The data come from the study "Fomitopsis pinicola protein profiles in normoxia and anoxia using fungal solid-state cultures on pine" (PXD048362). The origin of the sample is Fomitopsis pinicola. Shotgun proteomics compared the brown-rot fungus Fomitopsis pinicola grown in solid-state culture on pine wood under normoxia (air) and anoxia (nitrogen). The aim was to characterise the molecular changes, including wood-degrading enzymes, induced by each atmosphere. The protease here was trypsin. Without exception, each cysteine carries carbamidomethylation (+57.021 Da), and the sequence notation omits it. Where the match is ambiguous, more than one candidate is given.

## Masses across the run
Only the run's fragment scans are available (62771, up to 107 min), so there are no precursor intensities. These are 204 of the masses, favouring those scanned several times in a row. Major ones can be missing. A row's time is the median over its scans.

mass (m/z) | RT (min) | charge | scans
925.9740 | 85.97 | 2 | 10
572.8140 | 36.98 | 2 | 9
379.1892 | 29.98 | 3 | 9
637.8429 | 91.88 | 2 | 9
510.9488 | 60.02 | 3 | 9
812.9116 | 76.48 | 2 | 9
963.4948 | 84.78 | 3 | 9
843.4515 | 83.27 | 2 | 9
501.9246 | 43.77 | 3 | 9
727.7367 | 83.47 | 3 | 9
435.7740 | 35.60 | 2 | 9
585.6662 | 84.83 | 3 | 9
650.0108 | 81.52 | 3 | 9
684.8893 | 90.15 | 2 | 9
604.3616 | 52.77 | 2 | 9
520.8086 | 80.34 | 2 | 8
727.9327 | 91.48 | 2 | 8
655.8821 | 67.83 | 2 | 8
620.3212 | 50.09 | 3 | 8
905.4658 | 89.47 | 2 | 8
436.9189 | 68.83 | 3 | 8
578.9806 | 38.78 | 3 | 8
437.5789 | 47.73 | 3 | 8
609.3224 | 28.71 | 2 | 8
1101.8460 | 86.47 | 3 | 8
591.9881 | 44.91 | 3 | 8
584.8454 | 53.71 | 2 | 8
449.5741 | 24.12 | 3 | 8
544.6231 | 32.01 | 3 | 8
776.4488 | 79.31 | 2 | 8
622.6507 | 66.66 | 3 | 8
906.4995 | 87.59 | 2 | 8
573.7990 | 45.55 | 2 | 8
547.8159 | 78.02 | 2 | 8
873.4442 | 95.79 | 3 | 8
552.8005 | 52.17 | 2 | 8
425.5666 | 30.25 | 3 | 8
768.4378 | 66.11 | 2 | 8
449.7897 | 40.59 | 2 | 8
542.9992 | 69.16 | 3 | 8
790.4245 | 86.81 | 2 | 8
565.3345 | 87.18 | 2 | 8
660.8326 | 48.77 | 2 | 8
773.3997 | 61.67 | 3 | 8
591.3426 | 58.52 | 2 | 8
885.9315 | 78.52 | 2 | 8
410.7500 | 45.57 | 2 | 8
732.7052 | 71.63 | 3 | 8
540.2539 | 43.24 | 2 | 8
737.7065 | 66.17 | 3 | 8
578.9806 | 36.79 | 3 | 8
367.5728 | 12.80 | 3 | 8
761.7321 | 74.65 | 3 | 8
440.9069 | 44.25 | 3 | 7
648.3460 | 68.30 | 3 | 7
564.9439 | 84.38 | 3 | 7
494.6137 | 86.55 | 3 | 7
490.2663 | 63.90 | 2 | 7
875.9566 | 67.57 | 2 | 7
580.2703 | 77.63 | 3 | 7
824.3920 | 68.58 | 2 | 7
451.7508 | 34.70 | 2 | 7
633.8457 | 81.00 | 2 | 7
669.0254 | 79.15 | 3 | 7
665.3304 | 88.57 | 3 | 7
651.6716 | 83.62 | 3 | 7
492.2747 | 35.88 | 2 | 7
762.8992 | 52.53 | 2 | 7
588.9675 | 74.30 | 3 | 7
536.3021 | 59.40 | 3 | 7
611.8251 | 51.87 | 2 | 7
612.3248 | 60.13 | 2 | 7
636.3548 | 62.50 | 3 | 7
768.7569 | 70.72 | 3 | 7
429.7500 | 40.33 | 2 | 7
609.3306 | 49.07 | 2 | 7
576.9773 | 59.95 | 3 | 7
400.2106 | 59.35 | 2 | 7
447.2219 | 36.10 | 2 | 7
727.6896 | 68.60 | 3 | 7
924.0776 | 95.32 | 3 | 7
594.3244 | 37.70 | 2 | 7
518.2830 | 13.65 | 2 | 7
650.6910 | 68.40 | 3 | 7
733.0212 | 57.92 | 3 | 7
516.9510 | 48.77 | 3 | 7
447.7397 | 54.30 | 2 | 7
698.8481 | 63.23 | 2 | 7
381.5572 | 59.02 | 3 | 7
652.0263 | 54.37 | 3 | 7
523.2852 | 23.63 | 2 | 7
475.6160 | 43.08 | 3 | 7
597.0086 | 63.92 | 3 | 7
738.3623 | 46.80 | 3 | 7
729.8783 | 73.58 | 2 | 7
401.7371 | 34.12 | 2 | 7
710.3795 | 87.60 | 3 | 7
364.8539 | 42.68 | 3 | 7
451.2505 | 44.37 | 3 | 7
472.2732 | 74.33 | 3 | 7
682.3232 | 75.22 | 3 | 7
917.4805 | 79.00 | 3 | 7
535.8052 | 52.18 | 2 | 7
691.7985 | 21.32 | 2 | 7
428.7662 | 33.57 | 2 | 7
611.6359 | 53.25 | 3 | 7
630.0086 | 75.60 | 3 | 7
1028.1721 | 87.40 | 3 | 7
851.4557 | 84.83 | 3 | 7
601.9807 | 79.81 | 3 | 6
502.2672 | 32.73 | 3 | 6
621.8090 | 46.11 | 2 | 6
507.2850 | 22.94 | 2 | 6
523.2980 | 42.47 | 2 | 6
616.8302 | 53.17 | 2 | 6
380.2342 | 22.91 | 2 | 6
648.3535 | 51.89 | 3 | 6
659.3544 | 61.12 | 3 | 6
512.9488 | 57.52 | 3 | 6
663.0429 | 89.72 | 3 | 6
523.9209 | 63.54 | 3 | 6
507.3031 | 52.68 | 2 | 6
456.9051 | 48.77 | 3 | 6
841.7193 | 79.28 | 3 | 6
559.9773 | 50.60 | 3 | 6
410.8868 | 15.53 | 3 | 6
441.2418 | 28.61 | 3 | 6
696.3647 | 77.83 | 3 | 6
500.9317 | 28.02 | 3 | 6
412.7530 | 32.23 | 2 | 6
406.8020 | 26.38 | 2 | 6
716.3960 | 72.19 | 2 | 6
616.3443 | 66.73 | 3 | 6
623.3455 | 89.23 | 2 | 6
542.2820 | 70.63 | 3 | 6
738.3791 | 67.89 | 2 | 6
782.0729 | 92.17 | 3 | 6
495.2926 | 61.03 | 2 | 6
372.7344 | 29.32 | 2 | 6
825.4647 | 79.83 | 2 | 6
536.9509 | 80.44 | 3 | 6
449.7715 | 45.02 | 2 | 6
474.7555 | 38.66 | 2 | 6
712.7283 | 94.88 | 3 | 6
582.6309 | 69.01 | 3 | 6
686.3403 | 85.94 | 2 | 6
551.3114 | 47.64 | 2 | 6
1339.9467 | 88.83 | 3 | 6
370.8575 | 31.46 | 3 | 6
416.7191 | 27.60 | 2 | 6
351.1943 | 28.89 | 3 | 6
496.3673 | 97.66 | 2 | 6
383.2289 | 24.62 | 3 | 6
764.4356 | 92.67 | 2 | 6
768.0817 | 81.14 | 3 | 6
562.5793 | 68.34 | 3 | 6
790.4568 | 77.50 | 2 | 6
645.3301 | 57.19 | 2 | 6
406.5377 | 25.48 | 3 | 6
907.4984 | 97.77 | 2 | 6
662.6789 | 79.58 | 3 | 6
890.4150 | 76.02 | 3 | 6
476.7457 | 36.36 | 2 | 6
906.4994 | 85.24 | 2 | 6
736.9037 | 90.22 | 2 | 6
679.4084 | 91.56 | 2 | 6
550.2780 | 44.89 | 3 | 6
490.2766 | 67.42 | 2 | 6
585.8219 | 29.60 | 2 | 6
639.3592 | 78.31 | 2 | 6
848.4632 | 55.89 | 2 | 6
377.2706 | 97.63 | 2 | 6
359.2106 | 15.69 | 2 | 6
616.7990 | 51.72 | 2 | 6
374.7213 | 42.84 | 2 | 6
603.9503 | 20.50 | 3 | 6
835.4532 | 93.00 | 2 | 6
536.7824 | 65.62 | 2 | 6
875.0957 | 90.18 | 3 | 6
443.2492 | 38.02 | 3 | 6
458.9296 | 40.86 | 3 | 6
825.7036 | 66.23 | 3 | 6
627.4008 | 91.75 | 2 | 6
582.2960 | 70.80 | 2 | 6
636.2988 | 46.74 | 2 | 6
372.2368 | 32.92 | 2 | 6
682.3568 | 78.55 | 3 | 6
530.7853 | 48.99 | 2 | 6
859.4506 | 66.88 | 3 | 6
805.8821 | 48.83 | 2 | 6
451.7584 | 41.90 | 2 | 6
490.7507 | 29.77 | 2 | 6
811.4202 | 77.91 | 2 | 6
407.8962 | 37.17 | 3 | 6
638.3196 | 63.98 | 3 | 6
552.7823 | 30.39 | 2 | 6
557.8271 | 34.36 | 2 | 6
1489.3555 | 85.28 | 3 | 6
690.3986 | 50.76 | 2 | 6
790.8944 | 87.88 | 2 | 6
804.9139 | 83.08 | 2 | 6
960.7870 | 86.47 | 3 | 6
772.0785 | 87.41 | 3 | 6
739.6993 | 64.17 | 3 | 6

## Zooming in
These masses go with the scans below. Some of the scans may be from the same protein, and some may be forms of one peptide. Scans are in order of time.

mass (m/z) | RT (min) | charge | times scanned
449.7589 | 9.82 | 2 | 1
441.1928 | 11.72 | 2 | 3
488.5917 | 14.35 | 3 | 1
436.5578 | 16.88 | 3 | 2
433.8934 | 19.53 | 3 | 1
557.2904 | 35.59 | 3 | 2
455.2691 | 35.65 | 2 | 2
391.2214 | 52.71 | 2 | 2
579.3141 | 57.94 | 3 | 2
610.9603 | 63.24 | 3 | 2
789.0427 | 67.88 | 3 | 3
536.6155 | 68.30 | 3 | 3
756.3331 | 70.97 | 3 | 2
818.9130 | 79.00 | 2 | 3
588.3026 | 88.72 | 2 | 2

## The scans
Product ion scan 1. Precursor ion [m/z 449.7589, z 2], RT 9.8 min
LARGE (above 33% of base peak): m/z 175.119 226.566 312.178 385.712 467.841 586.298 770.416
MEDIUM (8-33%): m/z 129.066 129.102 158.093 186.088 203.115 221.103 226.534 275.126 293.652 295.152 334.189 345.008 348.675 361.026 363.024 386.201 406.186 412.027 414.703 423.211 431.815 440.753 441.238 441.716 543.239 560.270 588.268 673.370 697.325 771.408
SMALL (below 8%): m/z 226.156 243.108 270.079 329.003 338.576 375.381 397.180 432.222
Peptide: KPGESKPR (0.80)
Protein: Septin-type G domain-containing protein (FOMPIDRAFT_1170470, S8DQJ7, Fomitopsis schrenkii), if the peptide is right
Peak annotations:
y1-NH3: 158.093
y1: 175.119
b2: 226.156
y7 2+: 385.712
precursor-H2O 2+: 440.753
y6: 673.370
y7: 770.416

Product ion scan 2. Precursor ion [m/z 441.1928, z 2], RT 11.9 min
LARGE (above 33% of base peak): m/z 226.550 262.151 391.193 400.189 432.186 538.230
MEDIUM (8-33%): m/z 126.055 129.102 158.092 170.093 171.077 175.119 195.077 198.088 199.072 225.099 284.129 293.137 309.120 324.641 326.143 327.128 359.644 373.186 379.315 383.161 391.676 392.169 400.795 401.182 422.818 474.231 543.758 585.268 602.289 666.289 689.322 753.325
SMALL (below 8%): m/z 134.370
Peptide: QSQM(+15.99)ESR (0.99)
Protein: Septin-type G domain-containing protein (FOMPIDRAFT_1170470, S8DQJ7, Fomitopsis schrenkii)
Peak annotations:
y1-NH3: 158.092
y1: 175.119
b2-H2O: 198.088
b2-NH3: 199.072
y2: 262.151
y5-H2O 2+: 324.641
b3-H2O: 326.143
b3-NH3: 327.128
y3-H2O: 373.186
y3: 391.193
precursor-H2O 2+: 432.186
y4-CH4SO: 474.231
y4: 538.230
y5-CH4SO: 602.289
y5: 666.289
y6-CH4SO: 689.322
y6: 753.325

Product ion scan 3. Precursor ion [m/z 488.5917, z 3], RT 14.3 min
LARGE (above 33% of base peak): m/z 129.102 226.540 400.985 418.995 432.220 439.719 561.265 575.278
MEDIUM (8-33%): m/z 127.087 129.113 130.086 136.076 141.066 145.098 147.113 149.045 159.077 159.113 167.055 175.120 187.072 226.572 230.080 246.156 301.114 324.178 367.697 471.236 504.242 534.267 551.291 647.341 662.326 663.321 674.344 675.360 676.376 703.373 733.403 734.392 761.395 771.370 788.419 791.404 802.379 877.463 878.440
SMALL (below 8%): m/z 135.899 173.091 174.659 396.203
Peptide: RFTEQVKAEEAR (0.99)
Protein: Septin-type G domain-containing protein (FOMPIDRAFT_1170470, S8DQJ7, Fomitopsis schrenkii)
Peak annotations:
a1: 129.113
y1: 175.120
y2: 246.156
y4: 504.242
b4: 534.267
y5: 575.278
b5: 662.326
y6: 703.373
a6: 733.403
b6: 761.395

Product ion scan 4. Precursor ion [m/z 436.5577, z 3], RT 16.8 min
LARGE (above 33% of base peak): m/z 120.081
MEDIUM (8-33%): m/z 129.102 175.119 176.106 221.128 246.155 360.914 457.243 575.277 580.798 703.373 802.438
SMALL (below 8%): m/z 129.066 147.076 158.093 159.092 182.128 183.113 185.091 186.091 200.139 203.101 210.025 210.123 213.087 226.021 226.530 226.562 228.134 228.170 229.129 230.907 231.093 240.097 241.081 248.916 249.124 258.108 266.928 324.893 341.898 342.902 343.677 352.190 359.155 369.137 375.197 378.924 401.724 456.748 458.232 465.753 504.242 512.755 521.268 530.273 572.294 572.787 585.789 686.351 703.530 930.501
Against scan 3, this peptide measures about 156.10 Da lighter. Shared peaks include that scan's y1, y2, y4, y5 and y6.
Peptide: FTEQVKAEEAR (0.99)
Protein: Septin-type G domain-containing protein (FOMPIDRAFT_1170470, S8DQJ7, Fomitopsis schrenkii)
Peak annotations:
F immonium: 120.081
y1-NH3: 158.093
y1: 175.119
internal KA: 200.139
a2: 221.128
internal QV: 228.134
internal VK: 228.170
y2-NH3: 229.129
internal EQ-H2O: 240.097
y2: 246.155
b2: 249.124
internal EQ: 258.108
y6-NH3 2+: 343.677
y6 2+: 352.190
internal TEQ: 359.155
y3: 375.197
y7 2+: 401.724
y8-H2O 2+: 456.748
y8-NH3 2+: 457.243
b8-H2O 2+: 458.232
y8 2+: 465.753
y4: 504.242
y9-H2O 2+: 521.268
y9 2+: 530.273
y5: 575.277
y10 2+: 580.798
y6-NH3: 686.351
y6: 703.373
y7: 802.438
y8: 930.501

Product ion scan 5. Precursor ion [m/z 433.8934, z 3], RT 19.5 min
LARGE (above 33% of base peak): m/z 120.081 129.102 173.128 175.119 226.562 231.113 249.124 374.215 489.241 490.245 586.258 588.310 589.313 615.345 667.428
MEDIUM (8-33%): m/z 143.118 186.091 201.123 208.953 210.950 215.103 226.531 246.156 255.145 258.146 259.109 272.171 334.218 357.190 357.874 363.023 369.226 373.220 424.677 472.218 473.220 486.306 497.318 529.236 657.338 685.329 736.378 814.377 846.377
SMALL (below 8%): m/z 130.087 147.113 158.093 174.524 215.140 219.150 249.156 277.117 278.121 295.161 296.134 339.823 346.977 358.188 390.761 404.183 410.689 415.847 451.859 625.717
Peptide: ARGEDGVEITPR (0.99)
Protein: Cytochrome P450 (FOMPIDRAFT_48847, S8F4S6, Fomitopsis schrenkii)
Peak annotations:
y1-NH3: 158.093
y1: 175.119
y2-NH3: 255.145
y2: 272.171
y3: 373.220
y4: 486.306
b5: 529.236
b6: 586.258
y5: 615.345
b7: 685.329
Further peaks fit a co-eluting peptide: SIGIKPPR/2 at m/z 434.27, with b2 201.123, b3 258.146, y3 369.226, y4 497.318, y6 667.428

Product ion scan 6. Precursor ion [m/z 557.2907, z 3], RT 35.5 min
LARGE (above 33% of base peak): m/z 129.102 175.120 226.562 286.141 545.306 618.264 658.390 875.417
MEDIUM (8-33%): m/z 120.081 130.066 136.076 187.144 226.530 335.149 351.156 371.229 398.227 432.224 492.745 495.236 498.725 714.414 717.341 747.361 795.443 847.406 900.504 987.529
Peptide: FRQWEQHLIQER (0.99)
Protein: Septin-type G domain-containing protein (FOMPIDRAFT_1170470, S8DQJ7, Fomitopsis schrenkii)
Peak annotations:
F immonium: 120.081
y1: 175.120
y6 2+: 398.227
y3: 432.224
y4: 545.306
y5: 658.390
b5: 747.361
y6: 795.443
b6: 875.417

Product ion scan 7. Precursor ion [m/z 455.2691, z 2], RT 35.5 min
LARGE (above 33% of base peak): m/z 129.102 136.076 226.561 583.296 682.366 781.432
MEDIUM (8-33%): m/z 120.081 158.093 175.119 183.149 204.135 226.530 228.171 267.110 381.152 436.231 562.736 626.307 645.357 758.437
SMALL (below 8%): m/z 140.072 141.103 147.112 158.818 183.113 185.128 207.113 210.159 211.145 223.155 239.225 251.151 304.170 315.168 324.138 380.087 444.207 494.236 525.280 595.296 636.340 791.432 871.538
Peptide: KVVFGFGR (0.95)
Protein: Cytochrome P450 (FOMPIDRAFT_48847, S8F4S6, Fomitopsis schrenkii)
Peak annotations:
F immonium: 120.081
y1-NH3: 158.093
y1: 175.119
b2-H2O: 210.159
b2-NH3: 211.145
b2: 228.171
y4: 436.231
y5: 583.296
y6: 682.366
y7: 781.432

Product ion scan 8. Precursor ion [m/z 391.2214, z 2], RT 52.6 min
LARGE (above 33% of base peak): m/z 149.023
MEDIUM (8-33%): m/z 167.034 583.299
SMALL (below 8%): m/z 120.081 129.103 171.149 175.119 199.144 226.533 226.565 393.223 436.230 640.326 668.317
Compared with scan 7, the neutral mass is about 128.10 Da lighter. The peaks in common include scan 7's y1, y4 and y5.
Peptide: VVFGFGR (0.98)
Protein: Cytochrome P450 (FOMPIDRAFT_48847, S8F4S6, Fomitopsis schrenkii)
Peak annotations:
F immonium: 120.081
a2: 171.149
y1: 175.119
b2: 199.144
y4: 436.230
y5: 583.299

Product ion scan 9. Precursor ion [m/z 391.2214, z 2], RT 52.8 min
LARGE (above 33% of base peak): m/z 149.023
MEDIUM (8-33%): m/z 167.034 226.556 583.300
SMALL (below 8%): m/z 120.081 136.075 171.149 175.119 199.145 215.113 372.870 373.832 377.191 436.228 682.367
The same precursor as scan 8 and at about the same time. The peaks in common include scan 8's b2, y1, y4 and y5.
Peptide: VVFGFGR (0.99)
Protein: Cytochrome P450 (FOMPIDRAFT_48847, S8F4S6, Fomitopsis schrenkii)
Peak annotations:
F immonium: 120.081
a2: 171.149
y1: 175.119
b2: 199.145
y2-NH3: 215.113
y4: 436.228
y5: 583.300
y6: 682.367

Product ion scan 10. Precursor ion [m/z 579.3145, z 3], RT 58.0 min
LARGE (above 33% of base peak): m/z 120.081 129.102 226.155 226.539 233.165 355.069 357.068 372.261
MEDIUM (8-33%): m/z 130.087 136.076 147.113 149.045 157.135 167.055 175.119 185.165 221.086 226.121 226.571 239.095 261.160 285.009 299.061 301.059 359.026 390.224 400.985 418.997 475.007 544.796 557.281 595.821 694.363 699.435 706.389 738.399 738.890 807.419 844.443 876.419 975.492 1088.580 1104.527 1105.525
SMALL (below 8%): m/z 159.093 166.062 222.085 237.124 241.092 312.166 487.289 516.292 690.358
Peptide: FLGFDKEAEVLDPKK (0.85)
Protein: Cytochrome P450 (FOMPIDRAFT_48847, S8F4S6, Fomitopsis schrenkii)
Peak annotations:
F immonium: 120.081
y1-H2O: 129.102
y1-NH3: 130.087
y1: 147.113
a2: 233.165
b2: 261.160
y3: 372.261
y4: 487.289
b6-H2O: 690.358
y6: 699.435
y13 2+: 738.399

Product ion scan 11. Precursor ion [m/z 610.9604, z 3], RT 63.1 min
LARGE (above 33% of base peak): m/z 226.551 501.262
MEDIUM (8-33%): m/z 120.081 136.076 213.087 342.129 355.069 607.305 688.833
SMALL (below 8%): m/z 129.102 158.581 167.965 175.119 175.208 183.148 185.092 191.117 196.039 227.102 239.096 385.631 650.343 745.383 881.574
Peptide: DPELYPDPEAFRPER (0.90)
Protein: Cytochrome P450 (FOMPIDRAFT_48847, S8F4S6, Fomitopsis schrenkii)
Peak annotations:
F immonium: 120.081
Y immonium: 136.076
y1: 175.119
a2: 185.092
b2: 213.087
internal PE: 227.102
b3: 342.129
y8 2+: 501.262
y10 2+: 607.305
y11 2+: 688.833
y12 2+: 745.383

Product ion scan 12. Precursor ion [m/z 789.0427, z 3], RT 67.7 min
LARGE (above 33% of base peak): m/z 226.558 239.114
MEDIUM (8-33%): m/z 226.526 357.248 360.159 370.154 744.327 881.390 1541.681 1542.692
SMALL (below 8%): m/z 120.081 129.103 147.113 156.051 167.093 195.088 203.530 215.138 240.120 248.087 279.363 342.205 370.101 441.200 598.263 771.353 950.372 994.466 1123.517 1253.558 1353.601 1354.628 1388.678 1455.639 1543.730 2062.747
Peptide: THMLDLISTTEEIHYENYR (0.99)
Protein: Septin-type G domain-containing protein (FOMPIDRAFT_1170470, S8DQJ7, Fomitopsis schrenkii)
Peak annotations:
b2: 239.114
internal LDL: 342.205
internal MLD: 360.159
b3: 370.154
y6 2+: 441.200
b5: 598.263
y5: 744.327
y12 2+: 771.353
y6: 881.390
y7: 994.466
y8: 1123.517
y10: 1353.601
y12: 1541.681
y12 13C: 1542.692

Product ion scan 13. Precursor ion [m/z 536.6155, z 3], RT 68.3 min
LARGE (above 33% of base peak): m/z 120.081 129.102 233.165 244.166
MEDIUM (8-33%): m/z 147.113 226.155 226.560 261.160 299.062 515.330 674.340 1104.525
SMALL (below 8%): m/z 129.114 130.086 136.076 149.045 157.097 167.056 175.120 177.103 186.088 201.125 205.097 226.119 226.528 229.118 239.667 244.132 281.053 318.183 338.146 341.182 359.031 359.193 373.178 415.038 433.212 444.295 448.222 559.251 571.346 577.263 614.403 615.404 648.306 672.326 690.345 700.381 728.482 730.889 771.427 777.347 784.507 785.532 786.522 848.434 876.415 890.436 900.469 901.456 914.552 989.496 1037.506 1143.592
Against scan 10, the neutral mass is about 128.10 Da lighter. Recurring here: that scan's b2 and y1. Shifted by that mass, divided by the ion's charge: that scan's y3 to 244.166 (y2 here), y4 to 359.193 (y3 here), y6 to 571.346 (y5 here), y13 2+ to 674.340 (y12 2+ here).
Peptide: FLGFDKEAEVLDPK (0.99)
Protein: Cytochrome P450 (FOMPIDRAFT_48847, S8F4S6, Fomitopsis schrenkii)
Peak annotations:
F immonium: 120.081
y1-H2O: 129.102
y1-NH3: 130.086
y1: 147.113
internal GF-CO: 177.103
internal EV-CO: 201.125
internal GF: 205.097
y2-H2O: 226.155
internal EV: 229.118
a2: 233.165
internal DK: 244.132
y2: 244.166
b2: 261.160
b3: 318.183
y3-H2O: 341.182
y3: 359.193
internal LGFD: 433.212
internal GFDK: 448.222
y5: 571.346
y12 2+: 674.340
y13 2+: 730.889
y7: 771.427
b8-H2O: 890.436
y8: 900.469
y10: 1143.592

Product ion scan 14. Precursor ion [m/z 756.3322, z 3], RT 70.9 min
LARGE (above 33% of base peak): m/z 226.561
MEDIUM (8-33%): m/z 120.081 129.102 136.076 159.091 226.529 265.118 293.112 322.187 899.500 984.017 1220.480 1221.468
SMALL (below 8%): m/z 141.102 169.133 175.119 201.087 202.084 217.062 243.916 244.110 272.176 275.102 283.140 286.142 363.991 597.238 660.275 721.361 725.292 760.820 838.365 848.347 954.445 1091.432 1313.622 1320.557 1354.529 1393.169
Peptide: EYLWGVAEVENENHCDFR (0.99)
Protein: Septin-type G domain-containing protein (FOMPIDRAFT_1170470, S8DQJ7, Fomitopsis schrenkii)
Peak annotations:
F immonium: 120.081
Y immonium: 136.076
W immonium: 159.091
y1: 175.119
a2: 265.118
b2-H2O: 275.102
b2: 293.112
y2: 322.187
y10 2+: 660.275
y14 2+: 838.365
y6: 848.347
y8: 1091.432
y9: 1220.480

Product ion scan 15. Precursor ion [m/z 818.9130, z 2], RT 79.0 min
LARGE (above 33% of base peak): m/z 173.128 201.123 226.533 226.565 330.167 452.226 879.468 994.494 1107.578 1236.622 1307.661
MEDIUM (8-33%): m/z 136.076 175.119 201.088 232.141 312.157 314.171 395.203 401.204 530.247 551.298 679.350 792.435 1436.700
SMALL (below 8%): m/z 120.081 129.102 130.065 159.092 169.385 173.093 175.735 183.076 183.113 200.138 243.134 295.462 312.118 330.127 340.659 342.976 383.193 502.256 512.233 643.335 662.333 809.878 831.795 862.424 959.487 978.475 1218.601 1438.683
Peptide: SLEAELDSLQVGYGR (0.99)
Protein: Septin-type G domain-containing protein (FOMPIDRAFT_1170470, S8DQJ7, Fomitopsis schrenkii)
Peak annotations:
Y immonium: 136.076
internal EA-CO: 173.093
a2: 173.128
y1: 175.119
internal EA-H2O: 183.076
b2-H2O: 183.113
internal EA: 201.088
b2: 201.123
y2: 232.141
internal LE: 243.134
internal EAE-H2O: 312.118
b3-H2O: 312.157
internal LEA: 314.171
internal EAE: 330.127
b3: 330.167
b4-H2O: 383.193
y3: 395.203
b4: 401.204
y4: 452.226
b5-H2O: 512.233
b5: 530.247
y5: 551.298
b6: 643.335
y6-NH3: 662.333
y6: 679.350
y7: 792.435
y8: 879.468
y9: 994.494
y10: 1107.578
y11-H2O: 1218.601
y11: 1236.622
y12: 1307.661
y13: 1436.700

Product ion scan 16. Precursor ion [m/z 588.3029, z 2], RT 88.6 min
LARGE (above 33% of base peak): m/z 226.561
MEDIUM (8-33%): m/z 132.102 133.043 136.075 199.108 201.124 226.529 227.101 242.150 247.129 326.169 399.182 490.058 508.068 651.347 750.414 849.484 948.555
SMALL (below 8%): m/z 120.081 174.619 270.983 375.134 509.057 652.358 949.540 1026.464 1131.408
Peptide: QLILDSCVDL (0.90)
Protein: Cytochrome P450 (FOMPIDRAFT_48847, S8F4S6, Fomitopsis schrenkii)
Peak annotations:
y1: 132.102
C(cam) immonium: 133.043
b2: 242.150
y2: 247.129
b6-H2O: 652.358

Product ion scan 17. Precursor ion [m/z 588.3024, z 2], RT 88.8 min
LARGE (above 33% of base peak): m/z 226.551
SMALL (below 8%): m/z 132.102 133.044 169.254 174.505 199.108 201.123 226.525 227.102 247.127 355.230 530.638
Peptide: QLILDSCVDL (0.90)
Protein: Cytochrome P450 (FOMPIDRAFT_48847, S8F4S6, Fomitopsis schrenkii)
Peak annotations:
y1: 132.102
C(cam) immonium: 133.044
y2: 247.127
b3: 355.230

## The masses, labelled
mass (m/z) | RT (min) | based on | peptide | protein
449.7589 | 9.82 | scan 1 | KPGESKPR (uncertain) | Septin-type G domain-containing protein (S8DQJ7), if the peptide is right
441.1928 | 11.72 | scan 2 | QSQM(+15.99)ESR | Septin-type G domain-containing protein (S8DQJ7)
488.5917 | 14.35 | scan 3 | RFTEQVKAEEAR | Septin-type G domain-containing protein (S8DQJ7)
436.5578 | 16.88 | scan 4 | FTEQVKAEEAR | Septin-type G domain-containing protein (S8DQJ7)
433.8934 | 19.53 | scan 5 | ARGEDGVEITPR | Cytochrome P450 (S8F4S6)
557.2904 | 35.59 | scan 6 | FRQWEQHLIQER | Septin-type G domain-containing protein (S8DQJ7)
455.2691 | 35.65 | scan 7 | KVVFGFGR | Cytochrome P450 (S8F4S6)
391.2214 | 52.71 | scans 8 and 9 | VVFGFGR | Cytochrome P450 (S8F4S6)
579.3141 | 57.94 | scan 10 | FLGFDKEAEVLDPKK | Cytochrome P450 (S8F4S6)
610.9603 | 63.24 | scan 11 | DPELYPDPEAFRPER | Cytochrome P450 (S8F4S6)
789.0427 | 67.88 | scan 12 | THMLDLISTTEEIHYENYR | Septin-type G domain-containing protein (S8DQJ7)
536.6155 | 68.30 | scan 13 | FLGFDKEAEVLDPK | Cytochrome P450 (S8F4S6)
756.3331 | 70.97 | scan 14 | EYLWGVAEVENENHCDFR | Septin-type G domain-containing protein (S8DQJ7)
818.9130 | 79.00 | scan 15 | SLEAELDSLQVGYGR | Septin-type G domain-containing protein (S8DQJ7)
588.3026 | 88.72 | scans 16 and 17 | QLILDSCVDL | Cytochrome P450 (S8F4S6)

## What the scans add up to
- Scans 2, 3, 4, 6, 12, 14 and 15: 7 peptides of Septin-type G domain-containing protein (FOMPIDRAFT_1170470, S8DQJ7, Fomitopsis schrenkii). These scans cover residues 251-268, 277-302, 327-350 and 366-380 of its 385 residues. Scan 1 may belong here too.
- Scans 5, 7, 8, 9, 10, 11, 13, 16 and 17: 7 peptides of Cytochrome P450 (FOMPIDRAFT_48847, S8F4S6, Fomitopsis schrenkii). These scans cover residues 404-440, 469-480 and 507-516 of its 516 residues.